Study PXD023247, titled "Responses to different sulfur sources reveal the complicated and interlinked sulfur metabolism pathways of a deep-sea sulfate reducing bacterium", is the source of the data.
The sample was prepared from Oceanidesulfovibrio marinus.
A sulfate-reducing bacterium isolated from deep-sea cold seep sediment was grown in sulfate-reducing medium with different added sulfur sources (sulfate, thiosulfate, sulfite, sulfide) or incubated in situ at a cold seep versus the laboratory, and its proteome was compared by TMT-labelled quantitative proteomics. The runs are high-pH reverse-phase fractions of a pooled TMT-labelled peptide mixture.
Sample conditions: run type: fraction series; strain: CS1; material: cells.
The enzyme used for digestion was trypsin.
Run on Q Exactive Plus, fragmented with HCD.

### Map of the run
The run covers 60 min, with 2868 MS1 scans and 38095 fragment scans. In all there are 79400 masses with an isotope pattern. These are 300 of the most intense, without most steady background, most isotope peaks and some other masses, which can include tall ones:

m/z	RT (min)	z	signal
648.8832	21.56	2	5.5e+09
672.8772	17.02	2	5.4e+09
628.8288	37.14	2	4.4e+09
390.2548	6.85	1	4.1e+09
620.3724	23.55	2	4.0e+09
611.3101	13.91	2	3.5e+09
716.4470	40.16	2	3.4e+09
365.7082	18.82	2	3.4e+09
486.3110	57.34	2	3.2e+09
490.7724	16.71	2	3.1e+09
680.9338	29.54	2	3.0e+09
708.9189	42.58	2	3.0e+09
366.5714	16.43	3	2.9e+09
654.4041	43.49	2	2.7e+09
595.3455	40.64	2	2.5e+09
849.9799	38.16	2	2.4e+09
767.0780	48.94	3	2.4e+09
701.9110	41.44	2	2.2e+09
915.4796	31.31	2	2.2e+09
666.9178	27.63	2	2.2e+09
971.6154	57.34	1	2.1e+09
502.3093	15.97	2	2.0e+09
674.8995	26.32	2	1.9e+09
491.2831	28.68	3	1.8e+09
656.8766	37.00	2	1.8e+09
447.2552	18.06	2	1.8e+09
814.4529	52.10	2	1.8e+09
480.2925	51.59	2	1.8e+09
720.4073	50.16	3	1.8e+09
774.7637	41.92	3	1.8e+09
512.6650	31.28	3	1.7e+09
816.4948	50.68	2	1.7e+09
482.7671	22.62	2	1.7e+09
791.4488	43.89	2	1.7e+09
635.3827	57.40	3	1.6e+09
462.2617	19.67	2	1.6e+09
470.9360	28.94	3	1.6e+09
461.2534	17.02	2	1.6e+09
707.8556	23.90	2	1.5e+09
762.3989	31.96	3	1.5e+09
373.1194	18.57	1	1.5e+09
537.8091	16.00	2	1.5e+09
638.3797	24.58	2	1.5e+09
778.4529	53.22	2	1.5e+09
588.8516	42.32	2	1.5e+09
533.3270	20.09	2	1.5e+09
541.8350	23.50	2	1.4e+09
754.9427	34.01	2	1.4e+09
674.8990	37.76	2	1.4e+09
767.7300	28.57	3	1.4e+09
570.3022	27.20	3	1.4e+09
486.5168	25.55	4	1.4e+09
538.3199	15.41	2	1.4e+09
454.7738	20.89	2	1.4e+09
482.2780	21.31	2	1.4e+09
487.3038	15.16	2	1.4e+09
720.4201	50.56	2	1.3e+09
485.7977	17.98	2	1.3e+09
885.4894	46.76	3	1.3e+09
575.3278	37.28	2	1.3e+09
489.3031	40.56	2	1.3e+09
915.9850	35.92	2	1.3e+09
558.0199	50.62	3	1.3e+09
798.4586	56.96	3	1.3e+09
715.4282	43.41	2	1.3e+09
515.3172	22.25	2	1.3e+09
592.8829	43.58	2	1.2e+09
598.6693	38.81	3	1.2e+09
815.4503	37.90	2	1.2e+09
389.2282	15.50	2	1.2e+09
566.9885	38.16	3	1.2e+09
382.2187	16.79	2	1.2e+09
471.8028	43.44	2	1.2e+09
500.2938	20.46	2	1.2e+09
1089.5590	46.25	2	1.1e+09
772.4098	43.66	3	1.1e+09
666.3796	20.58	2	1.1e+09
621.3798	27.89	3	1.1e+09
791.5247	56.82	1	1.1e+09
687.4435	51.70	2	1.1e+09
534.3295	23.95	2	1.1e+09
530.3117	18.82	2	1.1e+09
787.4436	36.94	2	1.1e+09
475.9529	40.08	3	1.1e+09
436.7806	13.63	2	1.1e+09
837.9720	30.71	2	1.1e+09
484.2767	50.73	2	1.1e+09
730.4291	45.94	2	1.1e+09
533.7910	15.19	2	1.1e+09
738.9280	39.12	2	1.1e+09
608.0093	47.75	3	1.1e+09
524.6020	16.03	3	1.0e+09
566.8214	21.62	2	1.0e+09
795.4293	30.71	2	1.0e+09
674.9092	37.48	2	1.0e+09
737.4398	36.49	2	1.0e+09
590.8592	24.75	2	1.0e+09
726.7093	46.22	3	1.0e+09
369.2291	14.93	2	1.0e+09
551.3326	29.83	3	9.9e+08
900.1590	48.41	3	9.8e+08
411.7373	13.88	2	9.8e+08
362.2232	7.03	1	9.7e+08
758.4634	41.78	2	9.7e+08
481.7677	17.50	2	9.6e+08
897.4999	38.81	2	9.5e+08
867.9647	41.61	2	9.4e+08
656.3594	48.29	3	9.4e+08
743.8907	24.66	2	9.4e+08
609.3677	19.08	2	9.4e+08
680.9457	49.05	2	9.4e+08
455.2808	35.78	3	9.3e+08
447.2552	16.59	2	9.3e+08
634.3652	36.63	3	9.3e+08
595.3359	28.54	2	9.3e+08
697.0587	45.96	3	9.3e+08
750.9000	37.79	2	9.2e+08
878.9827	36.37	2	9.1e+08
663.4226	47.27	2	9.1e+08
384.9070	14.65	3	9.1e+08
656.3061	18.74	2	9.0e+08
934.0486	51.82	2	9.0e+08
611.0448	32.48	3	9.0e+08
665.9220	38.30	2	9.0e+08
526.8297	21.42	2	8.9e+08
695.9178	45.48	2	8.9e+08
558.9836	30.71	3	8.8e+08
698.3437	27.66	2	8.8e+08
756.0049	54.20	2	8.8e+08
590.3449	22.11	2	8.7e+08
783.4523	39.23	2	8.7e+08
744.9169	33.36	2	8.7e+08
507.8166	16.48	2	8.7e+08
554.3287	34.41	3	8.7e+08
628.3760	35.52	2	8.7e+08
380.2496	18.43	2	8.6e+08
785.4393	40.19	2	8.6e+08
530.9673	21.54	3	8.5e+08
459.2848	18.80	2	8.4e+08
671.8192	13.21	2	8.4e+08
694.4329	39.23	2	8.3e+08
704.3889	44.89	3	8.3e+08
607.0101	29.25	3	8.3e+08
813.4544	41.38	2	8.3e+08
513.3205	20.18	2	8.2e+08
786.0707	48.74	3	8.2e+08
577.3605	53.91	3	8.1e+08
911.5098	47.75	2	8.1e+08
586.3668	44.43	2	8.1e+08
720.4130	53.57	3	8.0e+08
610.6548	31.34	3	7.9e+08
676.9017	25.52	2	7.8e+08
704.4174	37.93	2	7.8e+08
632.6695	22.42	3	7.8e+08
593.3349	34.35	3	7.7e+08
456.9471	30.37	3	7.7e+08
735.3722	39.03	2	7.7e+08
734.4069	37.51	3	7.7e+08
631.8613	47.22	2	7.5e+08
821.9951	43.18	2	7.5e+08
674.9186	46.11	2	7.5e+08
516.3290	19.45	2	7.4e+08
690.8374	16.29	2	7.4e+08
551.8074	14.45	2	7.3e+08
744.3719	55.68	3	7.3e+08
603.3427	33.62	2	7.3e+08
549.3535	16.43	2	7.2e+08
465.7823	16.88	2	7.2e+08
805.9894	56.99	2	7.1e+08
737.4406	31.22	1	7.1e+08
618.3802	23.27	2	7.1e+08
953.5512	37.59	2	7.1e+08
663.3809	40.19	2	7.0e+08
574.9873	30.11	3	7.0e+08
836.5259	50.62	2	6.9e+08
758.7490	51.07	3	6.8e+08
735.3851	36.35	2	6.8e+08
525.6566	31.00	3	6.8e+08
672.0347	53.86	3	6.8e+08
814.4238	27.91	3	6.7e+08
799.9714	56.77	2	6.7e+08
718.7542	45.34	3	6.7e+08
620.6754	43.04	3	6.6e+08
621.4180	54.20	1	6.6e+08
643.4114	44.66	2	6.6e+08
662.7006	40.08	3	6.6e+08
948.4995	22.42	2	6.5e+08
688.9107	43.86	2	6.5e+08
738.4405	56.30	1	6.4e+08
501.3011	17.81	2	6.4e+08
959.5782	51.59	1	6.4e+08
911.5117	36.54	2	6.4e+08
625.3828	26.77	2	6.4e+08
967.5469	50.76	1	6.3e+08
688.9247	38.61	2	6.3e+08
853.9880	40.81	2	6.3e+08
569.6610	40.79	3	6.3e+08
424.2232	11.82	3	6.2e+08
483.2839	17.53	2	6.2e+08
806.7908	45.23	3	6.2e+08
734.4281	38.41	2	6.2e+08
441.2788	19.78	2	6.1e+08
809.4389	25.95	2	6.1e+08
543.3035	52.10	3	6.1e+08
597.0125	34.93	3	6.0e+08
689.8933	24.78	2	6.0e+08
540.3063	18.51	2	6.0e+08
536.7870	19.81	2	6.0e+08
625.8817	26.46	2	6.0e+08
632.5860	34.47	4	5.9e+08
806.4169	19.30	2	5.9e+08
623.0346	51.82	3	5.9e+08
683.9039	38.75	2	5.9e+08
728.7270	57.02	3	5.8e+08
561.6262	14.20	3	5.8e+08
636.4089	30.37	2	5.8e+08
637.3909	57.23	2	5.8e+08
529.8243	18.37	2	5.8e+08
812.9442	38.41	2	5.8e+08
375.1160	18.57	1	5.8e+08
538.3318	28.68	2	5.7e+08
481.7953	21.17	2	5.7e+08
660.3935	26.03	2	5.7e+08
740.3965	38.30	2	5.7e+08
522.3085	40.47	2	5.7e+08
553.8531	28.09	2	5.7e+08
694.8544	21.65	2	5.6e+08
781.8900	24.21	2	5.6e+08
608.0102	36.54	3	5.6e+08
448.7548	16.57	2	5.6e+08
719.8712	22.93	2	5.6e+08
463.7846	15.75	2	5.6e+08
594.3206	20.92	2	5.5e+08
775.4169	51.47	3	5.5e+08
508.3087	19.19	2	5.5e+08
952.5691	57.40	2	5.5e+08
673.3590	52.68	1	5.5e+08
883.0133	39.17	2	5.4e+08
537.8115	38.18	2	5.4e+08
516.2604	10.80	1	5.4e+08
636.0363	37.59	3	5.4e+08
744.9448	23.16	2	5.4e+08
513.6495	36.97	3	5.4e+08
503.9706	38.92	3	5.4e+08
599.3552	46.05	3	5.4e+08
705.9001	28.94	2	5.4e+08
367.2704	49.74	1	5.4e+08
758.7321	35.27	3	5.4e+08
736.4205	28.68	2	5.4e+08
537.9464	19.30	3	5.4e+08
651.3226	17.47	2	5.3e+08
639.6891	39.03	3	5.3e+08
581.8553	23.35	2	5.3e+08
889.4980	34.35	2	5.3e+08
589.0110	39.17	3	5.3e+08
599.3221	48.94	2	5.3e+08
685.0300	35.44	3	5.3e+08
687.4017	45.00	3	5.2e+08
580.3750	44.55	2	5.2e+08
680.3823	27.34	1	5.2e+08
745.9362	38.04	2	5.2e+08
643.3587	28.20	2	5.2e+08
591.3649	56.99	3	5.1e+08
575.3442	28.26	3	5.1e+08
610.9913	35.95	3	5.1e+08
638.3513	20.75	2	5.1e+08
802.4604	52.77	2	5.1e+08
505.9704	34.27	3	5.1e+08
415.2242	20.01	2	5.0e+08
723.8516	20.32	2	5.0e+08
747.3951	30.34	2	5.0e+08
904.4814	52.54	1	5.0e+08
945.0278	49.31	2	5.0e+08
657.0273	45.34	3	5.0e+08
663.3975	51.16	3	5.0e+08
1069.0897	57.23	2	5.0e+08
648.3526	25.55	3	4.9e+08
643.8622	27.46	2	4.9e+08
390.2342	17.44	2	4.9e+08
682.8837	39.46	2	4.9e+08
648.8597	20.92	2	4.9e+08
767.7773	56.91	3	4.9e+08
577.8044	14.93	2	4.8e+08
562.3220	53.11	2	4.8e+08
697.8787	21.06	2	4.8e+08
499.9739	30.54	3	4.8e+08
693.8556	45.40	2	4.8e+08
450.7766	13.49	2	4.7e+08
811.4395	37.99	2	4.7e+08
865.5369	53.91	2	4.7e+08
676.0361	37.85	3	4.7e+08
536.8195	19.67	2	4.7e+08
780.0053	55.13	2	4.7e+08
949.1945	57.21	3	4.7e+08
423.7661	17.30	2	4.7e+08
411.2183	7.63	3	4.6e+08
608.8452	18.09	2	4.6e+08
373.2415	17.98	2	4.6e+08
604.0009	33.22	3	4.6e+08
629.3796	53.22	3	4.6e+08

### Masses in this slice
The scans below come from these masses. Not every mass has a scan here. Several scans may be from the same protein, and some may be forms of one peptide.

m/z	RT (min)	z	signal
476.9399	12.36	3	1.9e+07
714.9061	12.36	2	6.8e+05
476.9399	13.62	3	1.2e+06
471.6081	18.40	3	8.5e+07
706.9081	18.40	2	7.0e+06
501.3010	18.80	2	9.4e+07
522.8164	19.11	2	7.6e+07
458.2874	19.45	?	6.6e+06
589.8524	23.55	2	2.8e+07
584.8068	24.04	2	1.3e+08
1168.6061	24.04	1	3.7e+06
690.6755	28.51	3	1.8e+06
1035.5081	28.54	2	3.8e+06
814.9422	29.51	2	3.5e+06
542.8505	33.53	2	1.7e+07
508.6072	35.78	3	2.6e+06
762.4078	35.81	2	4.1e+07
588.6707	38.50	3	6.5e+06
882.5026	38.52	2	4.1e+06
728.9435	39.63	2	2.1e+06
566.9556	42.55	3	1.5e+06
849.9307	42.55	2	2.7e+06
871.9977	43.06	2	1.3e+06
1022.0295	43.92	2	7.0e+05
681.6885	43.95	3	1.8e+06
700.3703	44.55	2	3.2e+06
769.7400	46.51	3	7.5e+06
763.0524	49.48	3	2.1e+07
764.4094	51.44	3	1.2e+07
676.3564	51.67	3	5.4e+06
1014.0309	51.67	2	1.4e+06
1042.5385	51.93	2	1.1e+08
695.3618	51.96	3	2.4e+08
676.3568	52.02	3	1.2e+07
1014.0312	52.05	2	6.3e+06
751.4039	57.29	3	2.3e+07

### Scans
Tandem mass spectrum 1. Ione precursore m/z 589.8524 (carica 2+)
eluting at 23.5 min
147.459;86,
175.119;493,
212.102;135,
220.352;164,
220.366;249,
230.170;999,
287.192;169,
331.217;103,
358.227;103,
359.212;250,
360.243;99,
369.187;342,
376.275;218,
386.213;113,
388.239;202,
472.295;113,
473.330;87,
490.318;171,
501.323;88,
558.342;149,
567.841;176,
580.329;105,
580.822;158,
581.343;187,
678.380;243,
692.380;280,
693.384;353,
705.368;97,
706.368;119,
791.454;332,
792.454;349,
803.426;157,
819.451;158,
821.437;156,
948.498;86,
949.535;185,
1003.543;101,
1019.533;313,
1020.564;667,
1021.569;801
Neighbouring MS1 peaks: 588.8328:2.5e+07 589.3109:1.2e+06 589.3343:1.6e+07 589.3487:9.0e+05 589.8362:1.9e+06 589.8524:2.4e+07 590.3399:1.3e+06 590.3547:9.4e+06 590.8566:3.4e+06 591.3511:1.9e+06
Ion assignments: 376.28 y1, 490.32 y2, 678.38 y4, 287.19 b1, 388.24 b2, 501.32 b3, 558.34 b4, 803.43 b6, 360.24 a2, 473.33 a3, 581.34 precursor-NH3^2, 230.17 intact tag
Proposed sequence: [TMT6plex]-GTLGMNK[TMT6plex]
Confidence in the match: very high
Other contenders: none found

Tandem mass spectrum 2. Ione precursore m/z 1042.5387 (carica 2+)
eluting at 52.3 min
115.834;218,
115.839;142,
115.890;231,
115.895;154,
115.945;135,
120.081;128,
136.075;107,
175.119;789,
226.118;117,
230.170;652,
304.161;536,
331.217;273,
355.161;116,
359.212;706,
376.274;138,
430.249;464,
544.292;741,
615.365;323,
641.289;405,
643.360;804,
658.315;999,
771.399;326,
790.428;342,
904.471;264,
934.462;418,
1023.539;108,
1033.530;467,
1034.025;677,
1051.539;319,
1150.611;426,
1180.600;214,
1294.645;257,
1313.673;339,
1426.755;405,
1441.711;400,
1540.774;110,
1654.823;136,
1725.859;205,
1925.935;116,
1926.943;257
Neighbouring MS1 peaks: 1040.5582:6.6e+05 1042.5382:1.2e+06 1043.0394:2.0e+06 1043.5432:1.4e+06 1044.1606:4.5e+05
Ion assignments: 175.12 y1, 304.16 y2, 658.32 y5, 771.40 y6, 934.46 y7, 1033.53 y8, 1180.60 y9, 1294.65 y10, 1441.71 y11, 1540.77 y12, 1654.82 y13, 1725.86 y14, 359.21 b1, 430.25 b2, 544.29 b3, 643.36 b4, 790.43 b5, 904.47 b6, 1051.54 b7, 1150.61 b8, 1313.67 b9, 1426.76 b10, 641.29 y5-NH3, 331.22 a1, 615.37 a4, 1023.54 a7, 1034.03 precursor-NH3^2, 226.12 internal PQ, 355.16 internal PQE, 120.08 imm. F, 136.08 imm. Y, 230.17 intact tag
Proposed sequence: [TMT6plex]-EANVFNFVYLPQEER
Confidence in the match: very high
Other contenders: none found

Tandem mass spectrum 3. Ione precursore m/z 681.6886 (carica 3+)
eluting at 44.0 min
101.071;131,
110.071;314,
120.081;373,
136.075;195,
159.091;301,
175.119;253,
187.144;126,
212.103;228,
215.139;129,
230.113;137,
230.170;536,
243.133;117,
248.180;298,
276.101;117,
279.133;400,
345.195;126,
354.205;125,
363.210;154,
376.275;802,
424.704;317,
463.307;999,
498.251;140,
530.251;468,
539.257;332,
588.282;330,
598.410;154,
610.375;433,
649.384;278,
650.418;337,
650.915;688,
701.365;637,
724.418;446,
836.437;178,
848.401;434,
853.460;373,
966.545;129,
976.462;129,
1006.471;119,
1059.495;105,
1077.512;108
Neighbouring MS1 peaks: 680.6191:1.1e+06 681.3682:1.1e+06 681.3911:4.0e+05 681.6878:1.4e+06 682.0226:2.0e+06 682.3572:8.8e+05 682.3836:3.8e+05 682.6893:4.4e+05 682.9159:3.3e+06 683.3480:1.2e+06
Ion assignments: 376.28 y1, 463.31 y2, 610.38 y3, 724.42 y4, 853.46 y5, 966.55 y6, 345.20 b1, 588.28 b3, 701.37 b4, 848.40 b5, 976.46 b6, 1077.51 b7, 836.44 y5-NH3, 1059.50 b7-H2O, 187.14 internal TL-CO, 212.10 internal QT-H2O, 215.14 internal TL, 230.11 internal QT, 243.13 internal LE, 276.10 internal M[Oxidation]Q, 101.07 imm. Q, 120.08 imm. F, 230.17 intact tag
Proposed sequence: [TMT6plex]-N[Deamidated]DQLM[Oxidation]QTLENFSK[TMT6plex]
Confidence in the match: very high
Other contenders: none found

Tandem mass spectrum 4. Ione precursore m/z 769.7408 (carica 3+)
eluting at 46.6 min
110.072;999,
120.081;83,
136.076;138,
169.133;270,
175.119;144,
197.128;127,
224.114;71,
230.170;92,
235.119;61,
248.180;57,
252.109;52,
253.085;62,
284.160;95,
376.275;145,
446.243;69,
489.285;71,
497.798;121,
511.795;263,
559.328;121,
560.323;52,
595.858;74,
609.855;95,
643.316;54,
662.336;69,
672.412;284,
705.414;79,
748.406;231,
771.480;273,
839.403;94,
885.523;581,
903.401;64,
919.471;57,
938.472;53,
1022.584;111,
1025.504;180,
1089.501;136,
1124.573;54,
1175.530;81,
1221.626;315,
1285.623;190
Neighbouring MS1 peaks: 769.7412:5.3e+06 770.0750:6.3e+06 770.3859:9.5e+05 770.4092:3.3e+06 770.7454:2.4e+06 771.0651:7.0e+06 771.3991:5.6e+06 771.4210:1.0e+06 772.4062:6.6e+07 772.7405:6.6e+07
Ion assignments: 175.12 y1, 903.40 y7, 1089.50 y9, 1285.62 y11, 643.32 y11^2, 446.24 b2, 559.33 b3, 672.41 b4, 771.48 b5, 885.52 b6, 1022.58 b7, 511.80 b7^2, 560.32 b8^2, 609.86 b9^2, 839.40 y7-CH4SO, 938.47 y8-CH4SO, 1025.50 y9-CH4SO, 1124.57 y10-CH4SO, 1221.63 y11-CH4SO, 748.41 precursor-CH4SO^3, 169.13 internal PV-CO, 197.13 internal PV, 224.11 internal NH-CO, 235.12 internal HP, 252.11 internal NH, 284.16 internal PVS, 110.07 imm. H, 120.08 imm. F, 230.17 intact tag
Proposed sequence: [TMT6plex]-SELLVNHPVSVASM[Oxidation]FFER
Confidence in the match: very high
Other contenders: none found

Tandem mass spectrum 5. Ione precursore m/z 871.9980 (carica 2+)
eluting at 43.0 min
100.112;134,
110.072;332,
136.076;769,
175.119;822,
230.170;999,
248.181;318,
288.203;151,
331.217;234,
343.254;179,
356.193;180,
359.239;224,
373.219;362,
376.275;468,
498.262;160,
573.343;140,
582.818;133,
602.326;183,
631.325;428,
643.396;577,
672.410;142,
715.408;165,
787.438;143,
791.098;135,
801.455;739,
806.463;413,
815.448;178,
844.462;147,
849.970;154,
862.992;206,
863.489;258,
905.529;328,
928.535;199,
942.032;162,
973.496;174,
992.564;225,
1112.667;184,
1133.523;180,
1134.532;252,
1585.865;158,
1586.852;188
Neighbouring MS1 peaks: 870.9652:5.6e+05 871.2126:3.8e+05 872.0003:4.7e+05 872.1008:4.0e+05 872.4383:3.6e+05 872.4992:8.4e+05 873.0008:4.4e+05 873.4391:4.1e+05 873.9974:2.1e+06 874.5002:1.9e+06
Ion assignments: 175.12 y1, 373.22 y3, 1112.67 y10, 331.22 b1, 631.33 b4, 815.45 b6, 928.54 b7, 356.19 y3-NH3, 862.99 precursor-H2O^2, 863.49 precursor-NH3^2, 230.17 intact tag
Proposed sequence: [TMT6plex]-TNADLALIVTEPTR
Confidence in the match: moderate
Other contenders: none found

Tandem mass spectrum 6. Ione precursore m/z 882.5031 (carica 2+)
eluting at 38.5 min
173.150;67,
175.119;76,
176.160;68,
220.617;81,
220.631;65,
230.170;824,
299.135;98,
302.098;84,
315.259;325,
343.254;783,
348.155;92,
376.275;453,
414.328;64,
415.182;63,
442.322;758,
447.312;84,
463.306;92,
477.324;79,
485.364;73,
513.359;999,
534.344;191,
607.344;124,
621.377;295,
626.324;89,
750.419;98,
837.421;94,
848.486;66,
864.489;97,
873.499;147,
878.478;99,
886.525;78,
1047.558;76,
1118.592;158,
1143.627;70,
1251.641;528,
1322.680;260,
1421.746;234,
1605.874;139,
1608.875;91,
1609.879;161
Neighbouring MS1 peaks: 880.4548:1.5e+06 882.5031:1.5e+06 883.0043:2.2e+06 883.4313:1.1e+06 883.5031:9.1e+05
Ion assignments: 376.28 y1, 477.32 y2, 534.34 y3, 621.38 y4, 750.42 y5, 878.48 y6, 1251.64 y9, 626.32 y9^2, 1322.68 y10, 1421.75 y11, 343.25 b1, 442.32 b2, 513.36 b3, 886.53 b6, 1143.63 b8, 315.26 a1, 414.33 a2, 485.36 a3, 873.50 precursor-H2O^2, 230.17 intact tag
Proposed sequence: [TMT6plex]-IVAPFEQESGTK[TMT6plex]
Confidence in the match: very high
Other contenders: none found

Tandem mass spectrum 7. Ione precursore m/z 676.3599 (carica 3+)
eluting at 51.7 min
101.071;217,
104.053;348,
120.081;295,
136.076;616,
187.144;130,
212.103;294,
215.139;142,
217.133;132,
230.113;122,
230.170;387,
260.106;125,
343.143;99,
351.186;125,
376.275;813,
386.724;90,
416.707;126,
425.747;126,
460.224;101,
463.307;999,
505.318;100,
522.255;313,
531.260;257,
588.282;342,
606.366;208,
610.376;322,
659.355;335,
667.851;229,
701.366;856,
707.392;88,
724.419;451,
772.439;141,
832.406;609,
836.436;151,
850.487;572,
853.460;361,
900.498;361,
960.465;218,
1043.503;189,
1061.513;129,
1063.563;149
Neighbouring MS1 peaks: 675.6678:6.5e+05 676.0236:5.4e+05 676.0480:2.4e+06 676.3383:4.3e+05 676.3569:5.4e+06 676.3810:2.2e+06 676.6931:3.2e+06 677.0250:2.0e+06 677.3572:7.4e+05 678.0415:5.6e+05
Compared with scan 3, this peptide measures about 15.99 Da lighter. The peaks in common include that scan's b3, b4, y1, y2, y3, y4 and y5. Shifted by that mass: that scan's b5 to 832.41, b6 to 960.47, b7 to 1061.51.
Ion assignments: 376.28 y1, 463.31 y2, 610.38 y3, 724.42 y4, 853.46 y5, 460.22 b2, 588.28 b3, 701.37 b4, 832.41 b5, 960.47 b6, 1061.51 b7, 707.39 y4-NH3, 836.44 y5-NH3, 1043.50 b7-H2O, 187.14 internal TL-CO, 212.10 internal QT-H2O, 215.14 internal TL, 230.11 internal QT, 260.11 internal MQ, 101.07 imm. Q, 104.05 imm. M, 120.08 imm. F, 230.17 intact tag
Proposed sequence: [TMT6plex]-N[Deamidated]DQLMQTLENFSK[TMT6plex]
Confidence in the match: high
Other contenders: none found

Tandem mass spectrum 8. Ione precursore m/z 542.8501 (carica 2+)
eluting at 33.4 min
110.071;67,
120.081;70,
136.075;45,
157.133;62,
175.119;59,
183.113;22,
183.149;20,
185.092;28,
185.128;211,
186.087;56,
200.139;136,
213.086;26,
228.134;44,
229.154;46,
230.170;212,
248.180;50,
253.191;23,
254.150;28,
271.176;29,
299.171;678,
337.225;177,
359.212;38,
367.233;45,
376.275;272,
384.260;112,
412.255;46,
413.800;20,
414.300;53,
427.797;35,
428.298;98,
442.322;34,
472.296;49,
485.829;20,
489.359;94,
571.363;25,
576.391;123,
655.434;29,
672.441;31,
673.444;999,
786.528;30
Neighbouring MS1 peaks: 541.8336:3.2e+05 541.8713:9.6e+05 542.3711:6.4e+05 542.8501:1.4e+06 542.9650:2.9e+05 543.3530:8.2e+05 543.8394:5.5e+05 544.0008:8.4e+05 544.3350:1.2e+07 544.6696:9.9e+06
Ion assignments: 376.28 y1, 489.36 y2, 576.39 y3, 673.44 y4, 337.23 y4^2, 786.53 y5, 185.13 b2, 299.17 b3, 412.26 b4, 655.43 y4-H2O, 157.13 a2, 271.18 a3, 384.26 a4, 185.09 internal PS, 186.09 internal AN, 200.14 internal NL-CO, 228.13 internal NL, 230.17 intact tag
Proposed sequence: LANLPSLK[TMT6plex]
Confidence in the match: very high
Other contenders: none found

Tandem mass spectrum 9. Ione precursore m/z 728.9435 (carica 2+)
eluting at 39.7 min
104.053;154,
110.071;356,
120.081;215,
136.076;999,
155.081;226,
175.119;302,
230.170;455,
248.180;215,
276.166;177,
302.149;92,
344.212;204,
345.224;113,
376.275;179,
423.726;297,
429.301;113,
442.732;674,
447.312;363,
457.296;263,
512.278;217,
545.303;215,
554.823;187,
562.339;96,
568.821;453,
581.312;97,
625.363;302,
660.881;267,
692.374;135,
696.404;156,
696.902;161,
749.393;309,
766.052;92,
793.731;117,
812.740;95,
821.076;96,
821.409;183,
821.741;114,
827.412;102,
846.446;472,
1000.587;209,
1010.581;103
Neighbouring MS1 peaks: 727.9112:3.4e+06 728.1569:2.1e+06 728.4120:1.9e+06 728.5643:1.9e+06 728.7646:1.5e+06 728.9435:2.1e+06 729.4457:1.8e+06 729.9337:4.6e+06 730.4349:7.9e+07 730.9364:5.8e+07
Ion assignments: 376.28 y1, 447.31 y2, 562.34 y3, 1000.59 y7, 344.21 b1, 457.30 b2, 429.30 a2, 230.17 intact tag
Proposed sequence: [TMT6plex]-NLPELVDAK[TMT6plex]
Confidence in the match: very high
Other contenders: none found

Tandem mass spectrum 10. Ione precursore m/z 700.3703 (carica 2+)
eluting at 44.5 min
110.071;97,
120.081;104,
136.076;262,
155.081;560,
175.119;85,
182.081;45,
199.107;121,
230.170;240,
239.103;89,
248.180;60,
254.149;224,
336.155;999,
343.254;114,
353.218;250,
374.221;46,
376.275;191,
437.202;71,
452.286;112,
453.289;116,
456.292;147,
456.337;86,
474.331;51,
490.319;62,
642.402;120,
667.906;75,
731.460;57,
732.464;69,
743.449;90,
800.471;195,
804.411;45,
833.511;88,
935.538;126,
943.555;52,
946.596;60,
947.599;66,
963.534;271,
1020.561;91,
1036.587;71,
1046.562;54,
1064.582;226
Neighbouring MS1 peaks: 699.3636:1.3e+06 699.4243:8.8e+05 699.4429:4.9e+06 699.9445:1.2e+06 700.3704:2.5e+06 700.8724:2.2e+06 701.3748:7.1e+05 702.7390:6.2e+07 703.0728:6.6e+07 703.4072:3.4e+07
Ion assignments: 182.08 y1, 239.10 y2, 336.16 y3, 437.20 y4, 343.25 b1, 456.34 b2, 642.40 b4, 743.45 b5, 800.47 b6, 963.53 b7, 1064.58 b8, 1046.56 b8-H2O, 935.54 a7, 1036.59 a8, 155.08 internal PG, 199.11 internal TP, 136.08 imm. Y, 230.17 intact tag
Proposed sequence: [TMT6plex]-LLGETGYTPGY
Confidence in the match: very high
Other contenders: none found

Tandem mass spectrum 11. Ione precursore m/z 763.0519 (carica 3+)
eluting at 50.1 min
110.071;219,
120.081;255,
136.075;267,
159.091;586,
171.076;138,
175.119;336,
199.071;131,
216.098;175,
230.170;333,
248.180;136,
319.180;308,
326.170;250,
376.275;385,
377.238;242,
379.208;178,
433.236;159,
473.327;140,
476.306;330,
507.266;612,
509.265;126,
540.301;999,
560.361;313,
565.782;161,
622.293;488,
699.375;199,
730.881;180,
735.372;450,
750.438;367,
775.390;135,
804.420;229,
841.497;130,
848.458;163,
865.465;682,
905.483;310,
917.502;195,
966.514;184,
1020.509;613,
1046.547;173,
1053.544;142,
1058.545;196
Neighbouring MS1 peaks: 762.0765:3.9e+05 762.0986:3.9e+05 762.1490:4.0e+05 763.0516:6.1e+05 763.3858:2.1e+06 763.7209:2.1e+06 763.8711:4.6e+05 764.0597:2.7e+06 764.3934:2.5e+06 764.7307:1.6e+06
Ion assignments: 175.12 y1, 379.21 y3, 507.27 y4, 622.29 y5, 735.37 y6, 848.46 y7, 905.48 y8, 377.24 b1, 540.30 b2, 750.44 b4, 865.47 b5, 966.51 b6, 1053.54 b7, 565.78 y10-NH3^2, 216.10 internal SQ, 326.17 internal PLD, 120.08 imm. F, 136.08 imm. Y, 230.17 intact tag
Proposed sequence: [TMT6plex]-FYPLDTSSQNGLIDQGFR
Confidence in the match: high
Other contenders: none found

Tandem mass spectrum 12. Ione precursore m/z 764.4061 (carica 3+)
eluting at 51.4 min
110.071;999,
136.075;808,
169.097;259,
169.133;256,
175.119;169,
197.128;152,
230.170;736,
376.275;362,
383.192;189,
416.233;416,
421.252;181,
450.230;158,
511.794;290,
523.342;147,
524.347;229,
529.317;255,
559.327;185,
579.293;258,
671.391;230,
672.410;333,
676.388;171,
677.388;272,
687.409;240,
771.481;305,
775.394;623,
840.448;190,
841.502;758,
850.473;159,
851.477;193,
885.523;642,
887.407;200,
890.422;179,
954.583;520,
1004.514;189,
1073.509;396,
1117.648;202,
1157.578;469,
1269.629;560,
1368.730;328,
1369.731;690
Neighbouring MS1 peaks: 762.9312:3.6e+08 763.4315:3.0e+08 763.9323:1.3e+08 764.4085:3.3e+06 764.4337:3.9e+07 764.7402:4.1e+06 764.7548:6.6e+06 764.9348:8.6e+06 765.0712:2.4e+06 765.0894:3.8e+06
Against scan 4, the neutral mass is about 16.00 Da lighter. The peaks in common include that scan's b3, b4, b5, b6, b7^2 and y1. Shifted by that mass: that scan's y7 to 887.41, y9 to 1073.51, y11 to 1269.63.
Ion assignments: 175.12 y1, 887.41 y7, 1073.51 y9, 1269.63 y11, 559.33 b3, 672.41 b4, 771.48 b5, 885.52 b6, 511.79 b7^2, 110.07 imm. H, 230.17 intact tag
Proposed sequence: [TMT6plex]-SELLVNHPVSVASMFFER
Confidence in the match: high
Other contenders: none found

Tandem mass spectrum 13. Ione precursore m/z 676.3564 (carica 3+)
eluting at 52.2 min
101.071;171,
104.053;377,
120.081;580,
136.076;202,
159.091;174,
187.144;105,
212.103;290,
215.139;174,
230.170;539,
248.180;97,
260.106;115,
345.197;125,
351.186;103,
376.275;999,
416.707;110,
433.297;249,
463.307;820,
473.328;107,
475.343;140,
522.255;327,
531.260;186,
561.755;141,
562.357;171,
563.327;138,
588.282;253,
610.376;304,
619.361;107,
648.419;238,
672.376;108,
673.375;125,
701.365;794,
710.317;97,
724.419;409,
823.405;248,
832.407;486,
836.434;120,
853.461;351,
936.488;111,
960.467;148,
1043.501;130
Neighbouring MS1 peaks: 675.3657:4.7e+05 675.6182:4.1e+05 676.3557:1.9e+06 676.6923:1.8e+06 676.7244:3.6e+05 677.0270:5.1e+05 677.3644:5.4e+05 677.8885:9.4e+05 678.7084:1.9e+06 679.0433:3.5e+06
Same precursor as scan 7. The peaks in common include that scan's b4, b5, b6, y1, y2, y3, y4 and y5.
Ion assignments: 376.28 y1, 463.31 y2, 610.38 y3, 724.42 y4, 853.46 y5, 345.20 b1, 588.28 b3, 701.37 b4, 832.41 b5, 960.47 b6, 836.43 y5-NH3, 1043.50 b7-H2O, 673.38 a4, 187.14 internal TL-CO, 215.14 internal TL, 260.11 internal MQ, 101.07 imm. Q, 104.05 imm. M, 120.08 imm. F, 230.17 intact tag
Proposed sequence: [TMT6plex]-N[Deamidated]DQLMQTLENFSK[TMT6plex]
Confidence in the match: very high
Other contenders: none found

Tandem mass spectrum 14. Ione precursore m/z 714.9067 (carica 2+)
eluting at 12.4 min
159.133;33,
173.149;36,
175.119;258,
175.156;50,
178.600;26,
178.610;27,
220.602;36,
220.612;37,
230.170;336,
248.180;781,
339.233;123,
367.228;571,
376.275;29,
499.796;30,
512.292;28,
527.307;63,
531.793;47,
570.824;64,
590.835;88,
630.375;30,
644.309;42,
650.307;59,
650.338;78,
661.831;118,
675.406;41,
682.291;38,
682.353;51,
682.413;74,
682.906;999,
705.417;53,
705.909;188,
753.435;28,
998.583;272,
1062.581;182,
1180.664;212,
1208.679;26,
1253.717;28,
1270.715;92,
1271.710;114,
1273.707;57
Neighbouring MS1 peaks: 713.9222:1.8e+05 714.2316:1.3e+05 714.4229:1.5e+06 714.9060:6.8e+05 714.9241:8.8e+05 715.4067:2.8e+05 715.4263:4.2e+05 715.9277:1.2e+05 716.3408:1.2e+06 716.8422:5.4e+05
Ion assignments: 376.28 y1, 1062.58 y8, 531.79 y8^2, 367.23 b1, 630.38 y4-CH4SO, 998.58 y8-CH4SO, 499.80 y8-CH4SO^2, 339.23 a1, 682.91 precursor-CH4SO^2, 705.91 precursor-H2O^2, 230.17 intact tag
Proposed sequence: [TMT6plex]-HPGTLGM[Oxidation]NK[TMT6plex]
Confidence in the match: high
Other contenders: none found

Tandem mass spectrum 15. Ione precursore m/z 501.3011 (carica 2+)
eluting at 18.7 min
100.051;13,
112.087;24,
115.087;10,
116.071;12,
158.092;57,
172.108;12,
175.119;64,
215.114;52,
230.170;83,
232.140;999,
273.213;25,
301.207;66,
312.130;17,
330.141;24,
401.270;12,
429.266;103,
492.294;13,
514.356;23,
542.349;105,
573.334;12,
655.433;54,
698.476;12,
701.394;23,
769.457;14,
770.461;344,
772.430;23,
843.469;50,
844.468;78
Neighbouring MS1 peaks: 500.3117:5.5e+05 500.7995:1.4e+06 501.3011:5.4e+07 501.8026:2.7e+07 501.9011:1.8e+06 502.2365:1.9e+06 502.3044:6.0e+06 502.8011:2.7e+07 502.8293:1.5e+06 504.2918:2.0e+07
Ion assignments: 175.12 y1, 232.14 y2, 573.33 y5, 701.39 y6, 301.21 b1, 429.27 b2, 542.35 b3, 655.43 b4, 770.46 b5, 158.09 y1-NH3, 215.11 y2-NH3, 330.14 y3-NH3, 273.21 a1, 401.27 a2, 514.36 a3, 492.29 precursor-H2O^2, 112.09 imm. R-NH3, 230.17 intact tag
Proposed sequence: [TMT6plex]-AQIIDGR
Confidence in the match: very high
Other contenders: none found

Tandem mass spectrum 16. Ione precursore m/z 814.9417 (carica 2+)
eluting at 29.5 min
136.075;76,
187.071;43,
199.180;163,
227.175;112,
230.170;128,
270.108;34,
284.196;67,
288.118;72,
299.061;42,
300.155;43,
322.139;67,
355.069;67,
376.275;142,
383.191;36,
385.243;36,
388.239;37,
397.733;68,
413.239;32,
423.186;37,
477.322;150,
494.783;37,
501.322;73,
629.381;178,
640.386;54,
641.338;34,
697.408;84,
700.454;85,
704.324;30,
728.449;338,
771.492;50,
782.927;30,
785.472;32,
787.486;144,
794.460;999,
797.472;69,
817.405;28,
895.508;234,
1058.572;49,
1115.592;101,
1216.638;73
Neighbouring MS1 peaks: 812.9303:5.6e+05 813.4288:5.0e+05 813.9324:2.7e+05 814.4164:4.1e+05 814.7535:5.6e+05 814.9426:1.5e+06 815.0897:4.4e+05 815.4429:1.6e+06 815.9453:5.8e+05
Ion assignments: 376.28 y1, 477.32 y2, 640.39 y3, 697.41 y4, 794.46 y5, 895.51 y6, 1058.57 y7, 1115.59 y8, 1216.64 y9, 227.18 b2, 284.20 b3, 413.24 b4, 817.41 b8-H2O, 199.18 a2, 385.24 a4, 187.07 internal GE, 270.11 internal GET-H2O, 288.12 internal GET, 300.16 internal LGE, 322.14 internal TGY, 423.19 internal TGYT, 136.08 imm. Y, 230.17 intact tag
Proposed sequence: LLGETGYTPGYTK[TMT6plex]
Confidence in the match: very high
Other contenders: none found

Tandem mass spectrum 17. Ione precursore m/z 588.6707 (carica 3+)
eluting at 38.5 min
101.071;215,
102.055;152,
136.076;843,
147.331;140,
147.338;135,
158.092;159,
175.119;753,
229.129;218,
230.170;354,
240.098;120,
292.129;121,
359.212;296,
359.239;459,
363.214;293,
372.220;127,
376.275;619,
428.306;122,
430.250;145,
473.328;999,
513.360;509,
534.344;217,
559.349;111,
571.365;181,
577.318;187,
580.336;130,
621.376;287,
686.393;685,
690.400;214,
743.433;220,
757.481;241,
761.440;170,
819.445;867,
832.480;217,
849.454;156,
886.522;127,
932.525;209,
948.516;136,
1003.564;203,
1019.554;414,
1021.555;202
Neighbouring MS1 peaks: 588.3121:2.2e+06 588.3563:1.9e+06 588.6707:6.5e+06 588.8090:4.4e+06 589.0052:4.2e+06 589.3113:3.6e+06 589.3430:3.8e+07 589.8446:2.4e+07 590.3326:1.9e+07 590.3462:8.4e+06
The same neutral mass as scan 6, in a different charge state and at about the same time. Shared peaks include that scan's b3, b6, y1, y3 and y4.
Ion assignments: 376.28 y1, 534.34 y3, 621.38 y4, 513.36 b3, 757.48 b5, 886.52 b6, 101.07 imm. Q, 102.06 imm. E, 230.17 intact tag
Proposed sequence: [TMT6plex]-IVAPFEQESGTK[TMT6plex]
Confidence in the match: very high
Other contenders: none found
Probable second peptide in the scan: [TMT6plex]-EAFLEIAR (2+), giving 175.12 y1, 359.24 y3, 430.25 b2, 577.32 b3, 690.40 b4, 819.45 b5, 932.53 b6, 1003.56 b7

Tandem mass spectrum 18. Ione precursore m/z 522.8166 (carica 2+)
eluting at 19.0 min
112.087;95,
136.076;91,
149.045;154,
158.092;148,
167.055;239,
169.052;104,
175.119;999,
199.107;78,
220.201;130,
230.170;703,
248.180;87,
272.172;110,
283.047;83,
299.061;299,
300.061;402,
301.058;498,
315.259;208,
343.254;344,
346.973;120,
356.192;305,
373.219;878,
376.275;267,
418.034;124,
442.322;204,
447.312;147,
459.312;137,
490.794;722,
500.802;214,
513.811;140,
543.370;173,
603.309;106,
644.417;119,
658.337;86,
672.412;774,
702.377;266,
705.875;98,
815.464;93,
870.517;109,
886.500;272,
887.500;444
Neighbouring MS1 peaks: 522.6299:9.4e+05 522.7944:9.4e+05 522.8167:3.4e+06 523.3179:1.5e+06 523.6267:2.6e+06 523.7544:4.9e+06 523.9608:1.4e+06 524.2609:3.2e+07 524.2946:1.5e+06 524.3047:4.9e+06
Ion assignments: 175.12 y1, 373.22 y3, 603.31 y5, 702.38 y6, 343.25 b1, 442.32 b2, 543.37 b3, 672.41 b4, 870.52 b6, 158.09 y1-NH3, 356.19 y3-NH3, 315.26 a1, 644.42 a4, 513.81 precursor-H2O^2, 199.11 internal PT, 112.09 imm. R-NH3, 230.17 intact tag
Proposed sequence: [TMT6plex]-IVTEPTR
Confidence in the match: high
Other contenders: none found

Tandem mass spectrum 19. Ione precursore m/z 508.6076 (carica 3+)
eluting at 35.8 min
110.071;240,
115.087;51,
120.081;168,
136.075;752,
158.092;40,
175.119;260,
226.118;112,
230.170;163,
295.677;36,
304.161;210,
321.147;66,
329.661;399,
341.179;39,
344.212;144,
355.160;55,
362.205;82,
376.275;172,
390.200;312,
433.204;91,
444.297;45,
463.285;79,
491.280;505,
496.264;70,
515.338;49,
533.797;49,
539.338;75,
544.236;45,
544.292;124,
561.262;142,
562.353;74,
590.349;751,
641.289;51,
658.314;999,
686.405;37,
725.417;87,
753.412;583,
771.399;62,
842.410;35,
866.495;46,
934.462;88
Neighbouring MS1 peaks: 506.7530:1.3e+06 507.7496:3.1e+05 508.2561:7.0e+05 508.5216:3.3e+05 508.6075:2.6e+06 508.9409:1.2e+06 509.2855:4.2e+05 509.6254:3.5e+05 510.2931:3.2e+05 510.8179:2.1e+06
Relative to scan 2, this peptide measures about 560.26 Da lighter. The peaks in common include scan 2's y1, y2, y5, y6 and y7. Shifted by that mass: scan 2's b6 to 344.21 (b1 here), b7 to 491.28 (b2 here), b8 to 590.35 (b3 here), b9 to 753.41 (b4 here), b10 to 866.50 (b5 here).
Ion assignments: 175.12 y1, 304.16 y2, 433.20 y3, 561.26 y4, 658.31 y5, 329.66 y5^2, 771.40 y6, 934.46 y7, 344.21 b1, 491.28 b2, 590.35 b3, 753.41 b4, 866.50 b5, 158.09 y1-NH3, 544.24 y4-NH3, 641.29 y5-NH3, 321.15 y5-NH3^2, 463.29 a2, 562.35 a3, 725.42 a4, 226.12 internal PQ, 355.16 internal PQE, 120.08 imm. F, 136.08 imm. Y, 230.17 intact tag
Proposed sequence: [TMT6plex]-NFVYLPQEER
Confidence in the match: very high
Other contenders: none found

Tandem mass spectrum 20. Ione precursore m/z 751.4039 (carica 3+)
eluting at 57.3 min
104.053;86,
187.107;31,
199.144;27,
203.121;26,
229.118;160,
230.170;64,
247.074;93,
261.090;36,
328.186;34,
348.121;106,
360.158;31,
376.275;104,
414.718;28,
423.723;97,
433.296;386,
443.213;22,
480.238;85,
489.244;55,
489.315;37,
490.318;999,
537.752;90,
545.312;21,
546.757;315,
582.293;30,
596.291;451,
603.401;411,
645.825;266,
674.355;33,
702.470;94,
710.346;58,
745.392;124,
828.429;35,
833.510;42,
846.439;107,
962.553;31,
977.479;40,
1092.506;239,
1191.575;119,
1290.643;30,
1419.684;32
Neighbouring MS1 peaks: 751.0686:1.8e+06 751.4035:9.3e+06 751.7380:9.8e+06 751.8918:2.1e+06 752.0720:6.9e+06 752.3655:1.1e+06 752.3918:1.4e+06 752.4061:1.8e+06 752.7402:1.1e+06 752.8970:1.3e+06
Ion assignments: 376.28 y1, 433.30 y2, 490.32 y3, 603.40 y4, 702.47 y5, 833.51 y6, 962.55 y7, 545.31 b3, 674.36 b4, 745.39 b5, 846.44 b6, 977.48 b7, 1092.51 b8, 1191.58 b9, 1290.64 b10, 1419.68 b11, 828.43 b6-H2O, 199.14 internal VV, 229.12 internal VE, 247.07 internal MD, 261.09 internal EM, 328.19 internal VVE, 348.12 internal TMD, 360.16 internal VEM, 443.21 internal DVVE, 104.05 imm. M, 230.17 intact tag
Proposed sequence: [TMT6plex]-VTDEATMDVVEMVLGGK[TMT6plex]
Confidence in the match: very high
Other contenders: none found

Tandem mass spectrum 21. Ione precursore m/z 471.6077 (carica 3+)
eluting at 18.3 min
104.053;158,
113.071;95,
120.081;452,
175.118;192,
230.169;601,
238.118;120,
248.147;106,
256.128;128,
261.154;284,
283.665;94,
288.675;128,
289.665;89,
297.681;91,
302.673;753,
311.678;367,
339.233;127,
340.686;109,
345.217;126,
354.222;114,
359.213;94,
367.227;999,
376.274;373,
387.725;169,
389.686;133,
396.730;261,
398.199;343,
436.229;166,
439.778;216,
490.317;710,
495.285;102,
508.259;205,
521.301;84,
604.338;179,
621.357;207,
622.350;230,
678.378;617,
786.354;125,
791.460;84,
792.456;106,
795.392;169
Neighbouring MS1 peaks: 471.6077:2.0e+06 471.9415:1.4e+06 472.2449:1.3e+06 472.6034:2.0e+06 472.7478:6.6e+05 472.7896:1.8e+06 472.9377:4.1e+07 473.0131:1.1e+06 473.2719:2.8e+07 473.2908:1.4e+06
Relative to scan 1, the neutral mass is about 234.11 Da heavier. The peaks in common include that scan's y1, y2 and y4. Shifted by that mass: scan 1's b1 to 521.30 (b3 here), b2 to 622.35 (b4 here), b4 to 792.46 (b6 here).
Ion assignments: 376.27 y1, 490.32 y2, 621.36 y3, 678.38 y4, 791.46 y5, 367.23 b1, 521.30 b3, 261.15 b3^2, 622.35 b4, 311.68 b4^2, 792.46 b6, 396.73 b6^2, 604.34 b4-H2O, 302.67 b4-H2O^2, 359.21 b5-H2O^2, 387.73 b6-H2O^2, 339.23 a1, 238.12 internal PGT-H2O, 256.13 internal PGT, 104.05 imm. M, 230.17 intact tag
Proposed sequence: [TMT6plex]-HPGTLGMNK[TMT6plex]
Confidence in the match: very high
Other contenders: none found

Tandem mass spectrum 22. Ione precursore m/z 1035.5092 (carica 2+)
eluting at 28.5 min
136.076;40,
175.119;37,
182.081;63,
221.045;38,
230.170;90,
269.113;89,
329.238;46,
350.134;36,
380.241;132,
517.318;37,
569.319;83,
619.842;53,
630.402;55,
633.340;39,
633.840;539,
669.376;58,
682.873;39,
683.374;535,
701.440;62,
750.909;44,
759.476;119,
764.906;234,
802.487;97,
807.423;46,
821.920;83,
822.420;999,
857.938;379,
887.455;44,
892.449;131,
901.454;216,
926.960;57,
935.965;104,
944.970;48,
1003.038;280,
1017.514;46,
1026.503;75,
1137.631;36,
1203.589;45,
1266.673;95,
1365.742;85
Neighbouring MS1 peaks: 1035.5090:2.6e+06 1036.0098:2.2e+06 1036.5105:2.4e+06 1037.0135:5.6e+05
Ion assignments: 182.08 y1, 269.11 y2, 759.48 b3, 1137.63 b6, 1266.67 b7, 633.84 b7^2, 1365.74 b8, 683.37 b8^2, 764.91 b9^2, 822.42 b10^2, 857.94 b11^2, 901.45 b12^2, 944.97 b13^2, 892.45 b12-H2O^2, 935.97 b13-H2O^2, 1026.50 precursor-H2O^2, 350.13 internal YDA, 136.08 imm. Y, 230.17 intact tag
Proposed sequence: [TMT6plex]-GK[TMT6plex]DNTYEVYDASSY
Confidence in the match: very high
Other contenders: none found

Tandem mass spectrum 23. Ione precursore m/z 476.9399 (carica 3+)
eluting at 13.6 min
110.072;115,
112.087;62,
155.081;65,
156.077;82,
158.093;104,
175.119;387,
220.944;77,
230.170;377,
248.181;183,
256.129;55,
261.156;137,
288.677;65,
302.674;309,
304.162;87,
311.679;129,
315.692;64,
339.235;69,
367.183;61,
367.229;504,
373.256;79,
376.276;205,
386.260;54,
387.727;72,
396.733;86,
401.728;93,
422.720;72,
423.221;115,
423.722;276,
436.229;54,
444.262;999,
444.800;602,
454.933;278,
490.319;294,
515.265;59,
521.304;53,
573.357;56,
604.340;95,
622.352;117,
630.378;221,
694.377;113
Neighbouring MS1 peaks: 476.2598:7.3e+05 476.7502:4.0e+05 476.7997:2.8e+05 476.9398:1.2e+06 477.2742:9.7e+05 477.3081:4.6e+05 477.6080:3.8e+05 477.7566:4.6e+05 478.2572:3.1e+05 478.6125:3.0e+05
Compared with scan 21, this peptide measures about 16.00 Da heavier. The peaks in common include that scan's b1, b3, b3^2, b4, b4^2, b6^2, y1 and y2. Shifted by that mass: scan 21's y4 to 694.38.
Ion assignments: 376.28 y1, 490.32 y2, 694.38 y4, 367.23 b1, 521.30 b3, 261.16 b3^2, 622.35 b4, 311.68 b4^2, 396.73 b6^2, 573.36 y3-CH4SO, 630.38 y4-CH4SO, 604.34 b4-H2O, 302.67 b4-H2O^2, 387.73 b6-H2O^2, 339.24 a1, 256.13 internal PGT, 110.07 imm. H, 230.17 intact tag
Proposed sequence: [TMT6plex]-HPGTLGM[Oxidation]NK[TMT6plex]
Confidence in the match: very high
Other contenders: none found

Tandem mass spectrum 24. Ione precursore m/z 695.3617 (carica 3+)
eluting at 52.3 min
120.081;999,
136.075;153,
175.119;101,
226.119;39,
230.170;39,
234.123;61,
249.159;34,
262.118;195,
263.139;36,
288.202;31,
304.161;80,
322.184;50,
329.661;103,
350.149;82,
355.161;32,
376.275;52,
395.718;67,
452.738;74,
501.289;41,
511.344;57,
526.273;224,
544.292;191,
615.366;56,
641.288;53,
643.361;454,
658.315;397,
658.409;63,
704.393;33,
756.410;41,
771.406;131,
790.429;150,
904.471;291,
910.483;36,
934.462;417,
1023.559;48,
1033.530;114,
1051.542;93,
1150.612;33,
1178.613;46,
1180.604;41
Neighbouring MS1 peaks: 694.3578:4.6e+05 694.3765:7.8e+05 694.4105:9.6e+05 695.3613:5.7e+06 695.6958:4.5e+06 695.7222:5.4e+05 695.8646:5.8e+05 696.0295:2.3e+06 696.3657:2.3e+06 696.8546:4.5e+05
The same neutral mass as scan 2, in a different charge state and at about the same time. The peaks in common include that scan's b8, y1, y2, y5, y6, y7, y8 and y9.
Ion assignments: 175.12 y1, 304.16 y2, 658.32 y5, 329.66 y5^2, 771.41 y6, 934.46 y7, 1033.53 y8, 1180.60 y9, 544.29 b3, 643.36 b4, 790.43 b5, 904.47 b6, 1051.54 b7, 1150.61 b8, 641.29 y5-NH3, 615.37 a4, 226.12 internal PQ, 234.12 internal FN-CO, 262.12 internal FN, 263.14 internal VY, 355.16 internal PQE, 120.08 imm. F, 136.08 imm. Y, 230.17 intact tag
Proposed sequence: [TMT6plex]-EANVFNFVYLPQEER
Confidence in the match: very high
Other contenders: none found

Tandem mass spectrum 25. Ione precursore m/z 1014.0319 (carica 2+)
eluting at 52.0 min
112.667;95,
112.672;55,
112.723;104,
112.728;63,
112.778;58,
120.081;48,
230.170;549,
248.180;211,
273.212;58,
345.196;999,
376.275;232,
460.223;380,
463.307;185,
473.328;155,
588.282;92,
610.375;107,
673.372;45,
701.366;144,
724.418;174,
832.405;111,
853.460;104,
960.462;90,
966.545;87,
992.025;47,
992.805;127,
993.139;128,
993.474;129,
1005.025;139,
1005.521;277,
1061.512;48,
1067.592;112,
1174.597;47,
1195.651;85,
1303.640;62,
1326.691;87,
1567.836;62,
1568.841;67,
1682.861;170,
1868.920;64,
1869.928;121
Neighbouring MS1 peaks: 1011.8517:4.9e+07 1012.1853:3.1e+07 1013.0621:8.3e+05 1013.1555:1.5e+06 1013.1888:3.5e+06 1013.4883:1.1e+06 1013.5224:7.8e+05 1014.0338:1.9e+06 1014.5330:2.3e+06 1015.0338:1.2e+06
The same neutral mass as scan 13, at another charge and at about the same time. Recurring here: scan 13's b4, b5, b6, y1, y2, y3, y4 and y5.
Ion assignments: 376.28 y1, 463.31 y2, 610.38 y3, 724.42 y4, 853.46 y5, 966.55 y6, 1067.59 y7, 1195.65 y8, 1326.69 y9, 1567.84 y11, 1682.86 y12, 345.20 b1, 460.22 b2, 588.28 b3, 701.37 b4, 832.41 b5, 960.46 b6, 1061.51 b7, 1174.60 b8, 1303.64 b9, 673.37 a4, 1005.03 precursor-H2O^2, 1005.52 precursor-NH3^2, 120.08 imm. F, 230.17 intact tag, 1568.84 y11 isotope
Proposed sequence: [TMT6plex]-N[Deamidated]DQLMQTLENFSK[TMT6plex]
Confidence in the match: very high
Other contenders: none found

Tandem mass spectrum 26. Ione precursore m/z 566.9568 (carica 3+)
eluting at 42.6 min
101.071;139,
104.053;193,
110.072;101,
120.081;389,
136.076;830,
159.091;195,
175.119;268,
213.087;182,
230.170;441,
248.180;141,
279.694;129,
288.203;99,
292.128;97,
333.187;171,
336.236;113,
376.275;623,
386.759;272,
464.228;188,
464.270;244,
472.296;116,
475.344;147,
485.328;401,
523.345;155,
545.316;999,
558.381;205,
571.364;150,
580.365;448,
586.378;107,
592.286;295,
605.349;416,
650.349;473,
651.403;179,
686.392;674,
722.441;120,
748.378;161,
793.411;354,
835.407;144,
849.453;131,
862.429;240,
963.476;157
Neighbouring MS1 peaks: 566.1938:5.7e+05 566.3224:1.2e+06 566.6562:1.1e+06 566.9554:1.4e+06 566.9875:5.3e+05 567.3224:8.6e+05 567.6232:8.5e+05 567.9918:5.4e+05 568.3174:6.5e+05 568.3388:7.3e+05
Ion assignments: 175.12 y1, 333.19 y3, 464.23 y4, 592.29 y5, 748.38 y7, 835.41 y8, 963.48 y10, 605.35 b3, 793.41 b5, 101.07 imm. Q, 104.05 imm. M, 120.08 imm. F, 230.17 intact tag
Proposed sequence: [TMT6plex]-FLDMGASGVQMGTR
Confidence in the match: very high
Other contenders: none found

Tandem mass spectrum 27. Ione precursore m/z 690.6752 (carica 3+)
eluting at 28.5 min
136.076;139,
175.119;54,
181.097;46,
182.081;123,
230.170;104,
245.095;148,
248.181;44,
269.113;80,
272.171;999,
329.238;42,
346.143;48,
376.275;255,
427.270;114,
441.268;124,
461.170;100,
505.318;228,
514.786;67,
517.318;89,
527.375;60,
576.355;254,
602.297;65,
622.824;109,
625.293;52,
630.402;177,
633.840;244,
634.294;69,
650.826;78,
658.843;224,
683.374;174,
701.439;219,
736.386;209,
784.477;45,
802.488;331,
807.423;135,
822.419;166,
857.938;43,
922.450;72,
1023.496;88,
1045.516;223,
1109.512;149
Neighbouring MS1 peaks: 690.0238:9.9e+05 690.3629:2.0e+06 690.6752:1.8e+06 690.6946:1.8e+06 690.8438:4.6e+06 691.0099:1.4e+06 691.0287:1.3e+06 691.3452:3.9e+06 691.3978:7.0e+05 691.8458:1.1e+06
The same neutral mass as scan 22, in a different charge state and at about the same time. The peaks in common include scan 22's b7^2, b8^2, b10^2, b11^2, y1 and y2.
Ion assignments: 182.08 y1, 269.11 y2, 633.84 b7^2, 683.37 b8^2, 822.42 b10^2, 857.94 b11^2, 136.08 imm. Y, 230.17 intact tag
Proposed sequence: [TMT6plex]-GK[TMT6plex]DNTYEVYDASSY
Confidence in the match: high
Other contenders: none found

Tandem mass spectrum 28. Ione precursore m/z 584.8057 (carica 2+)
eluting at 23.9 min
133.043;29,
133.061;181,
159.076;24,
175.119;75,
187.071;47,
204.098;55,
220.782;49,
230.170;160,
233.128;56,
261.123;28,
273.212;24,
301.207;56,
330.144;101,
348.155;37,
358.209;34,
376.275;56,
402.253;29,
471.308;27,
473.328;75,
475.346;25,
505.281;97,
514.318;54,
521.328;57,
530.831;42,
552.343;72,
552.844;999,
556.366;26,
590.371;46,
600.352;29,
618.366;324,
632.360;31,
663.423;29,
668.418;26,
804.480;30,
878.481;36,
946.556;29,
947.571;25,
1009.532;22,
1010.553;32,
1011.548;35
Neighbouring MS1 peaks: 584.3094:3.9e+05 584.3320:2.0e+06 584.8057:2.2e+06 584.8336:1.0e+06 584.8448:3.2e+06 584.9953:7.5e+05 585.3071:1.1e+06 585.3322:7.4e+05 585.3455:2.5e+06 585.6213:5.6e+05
Ion assignments: 133.06 y1, 204.10 y2, 505.28 b3, 618.37 b4, 878.48 b6, 187.07 y2-NH3, 600.35 b4-H2O, 590.37 a4, 330.14 internal PYS-H2O, 348.16 internal PYS, 230.17 intact tag
Proposed sequence: [TMT6plex]-SSTLPYSAN
Confidence in the match: very high
Other contenders: none found

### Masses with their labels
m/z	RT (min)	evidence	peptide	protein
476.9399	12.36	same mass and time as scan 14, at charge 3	[TMT6plex]-HPGTLGM[Oxidation]NK[TMT6plex]	VCBS repeat-containing protein (A0ABX6NKH0)
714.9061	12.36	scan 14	[TMT6plex]-HPGTLGM[Oxidation]NK[TMT6plex]	VCBS repeat-containing protein (A0ABX6NKH0)
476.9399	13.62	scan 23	[TMT6plex]-HPGTLGM[Oxidation]NK[TMT6plex]	VCBS repeat-containing protein (A0ABX6NKH0)
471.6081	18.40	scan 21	[TMT6plex]-HPGTLGMNK[TMT6plex]	VCBS repeat-containing protein (A0ABX6NKH0)
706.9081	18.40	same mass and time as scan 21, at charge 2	[TMT6plex]-HPGTLGMNK[TMT6plex]	VCBS repeat-containing protein (A0ABX6NKH0)
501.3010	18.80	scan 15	[TMT6plex]-AQIIDGR	argB
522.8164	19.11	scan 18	[TMT6plex]-IVTEPTR	(4Fe-4S)-binding protein (A0A6P1ZDW0)
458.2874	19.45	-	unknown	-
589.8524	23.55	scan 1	[TMT6plex]-GTLGMNK[TMT6plex]	VCBS repeat-containing protein (A0ABX6NKH0)
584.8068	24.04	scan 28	[TMT6plex]-SSTLPYSAN	VCBS repeat-containing protein (A0ABX6NKH0)
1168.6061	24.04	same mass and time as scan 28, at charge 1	[TMT6plex]-SSTLPYSAN	VCBS repeat-containing protein (A0ABX6NKH0)
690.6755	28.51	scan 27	[TMT6plex]-GK[TMT6plex]DNTYEVYDASSY	VCBS repeat-containing protein (A0ABX6NKH0)
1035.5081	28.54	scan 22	[TMT6plex]-GK[TMT6plex]DNTYEVYDASSY	VCBS repeat-containing protein (A0ABX6NKH0)
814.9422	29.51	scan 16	LLGETGYTPGYTK[TMT6plex]	(4Fe-4S)-binding protein (A0A6P1ZDW0)
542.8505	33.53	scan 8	LANLPSLK[TMT6plex]	VCBS repeat-containing protein (A0ABX6NKH0)
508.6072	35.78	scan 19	[TMT6plex]-NFVYLPQEER	VCBS repeat-containing protein (A0ABX6NKH0)
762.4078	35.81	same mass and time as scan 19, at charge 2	[TMT6plex]-NFVYLPQEER	VCBS repeat-containing protein (A0ABX6NKH0)
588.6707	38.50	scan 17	[TMT6plex]-IVAPFEQESGTK[TMT6plex]	Nitronate monooxygenase (A0ABX6NMT6)
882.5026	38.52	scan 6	[TMT6plex]-IVAPFEQESGTK[TMT6plex]	Nitronate monooxygenase (A0ABX6NMT6)
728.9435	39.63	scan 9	[TMT6plex]-NLPELVDAK[TMT6plex]	Nitronate monooxygenase (A0ABX6NMT6)
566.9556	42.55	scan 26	[TMT6plex]-FLDMGASGVQMGTR	Nitronate monooxygenase (A0ABX6NMT6)
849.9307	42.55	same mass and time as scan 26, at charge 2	[TMT6plex]-FLDMGASGVQMGTR	Nitronate monooxygenase (A0ABX6NMT6)
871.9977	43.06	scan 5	[TMT6plex]-TNADLALIVTEPTR (uncertain)	(4Fe-4S)-binding protein (A0A6P1ZDW0), if the peptide is right
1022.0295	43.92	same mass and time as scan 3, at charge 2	[TMT6plex]-N[Deamidated]DQLM[Oxidation]QTLENFSK[TMT6plex]	VCBS repeat-containing protein (A0ABX6NKH0)
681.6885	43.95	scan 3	[TMT6plex]-N[Deamidated]DQLM[Oxidation]QTLENFSK[TMT6plex]	VCBS repeat-containing protein (A0ABX6NKH0)
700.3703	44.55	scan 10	[TMT6plex]-LLGETGYTPGY	(4Fe-4S)-binding protein (A0A6P1ZDW0)
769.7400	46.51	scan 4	[TMT6plex]-SELLVNHPVSVASM[Oxidation]FFER	VCBS repeat-containing protein (A0ABX6NKH0)
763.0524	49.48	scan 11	[TMT6plex]-FYPLDTSSQNGLIDQGFR	VCBS repeat-containing protein (A0ABX6NKH0)
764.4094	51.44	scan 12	[TMT6plex]-SELLVNHPVSVASMFFER	VCBS repeat-containing protein (A0ABX6NKH0)
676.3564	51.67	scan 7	[TMT6plex]-N[Deamidated]DQLMQTLENFSK[TMT6plex]	VCBS repeat-containing protein (A0ABX6NKH0)
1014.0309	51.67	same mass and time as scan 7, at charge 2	[TMT6plex]-N[Deamidated]DQLMQTLENFSK[TMT6plex]	VCBS repeat-containing protein (A0ABX6NKH0)
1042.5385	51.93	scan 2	[TMT6plex]-EANVFNFVYLPQEER	VCBS repeat-containing protein (A0ABX6NKH0)
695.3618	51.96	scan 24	[TMT6plex]-EANVFNFVYLPQEER	VCBS repeat-containing protein (A0ABX6NKH0)
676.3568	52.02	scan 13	[TMT6plex]-N[Deamidated]DQLMQTLENFSK[TMT6plex]	VCBS repeat-containing protein (A0ABX6NKH0)
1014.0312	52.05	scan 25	[TMT6plex]-N[Deamidated]DQLMQTLENFSK[TMT6plex]	VCBS repeat-containing protein (A0ABX6NKH0)
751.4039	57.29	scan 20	[TMT6plex]-VTDEATMDVVEMVLGGK[TMT6plex]	argB

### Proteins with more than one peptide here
- Scans 1, 2, 3, 4, 7, 8, 11, 12, 13, 14, 19, 21, 22, 23, 24, 25, 27 and 28: 10 peptides of VCBS repeat-containing protein (E8L03_15220, A0ABX6NKH0). These scans cover residues 73-80, 133-145, 211-219, 294-307, 376-390, 462-479, 534-542 and 549-566 of its 570 residues.
- Scans 6, 9, 17 and 26: 3 peptides of Nitronate monooxygenase (E8L03_19820, A0ABX6NMT6). These scans cover residues 118-126, 194-205 and 223-236 of its 375 residues.
- Scans 10, 16 and 18: 3 peptides of (4Fe-4S)-binding protein (DQK91_17285, A0A6P1ZDW0). These scans cover residues 192-198 and 285-297 of its 304 residues. Scan 5 may belong here too.
- Scans 15 and 20: 2 peptides of Acetylglutamate kinase (argB, A0A6P1ZMI7). These scans cover residues 90-106 and 268-274 of its 297 residues.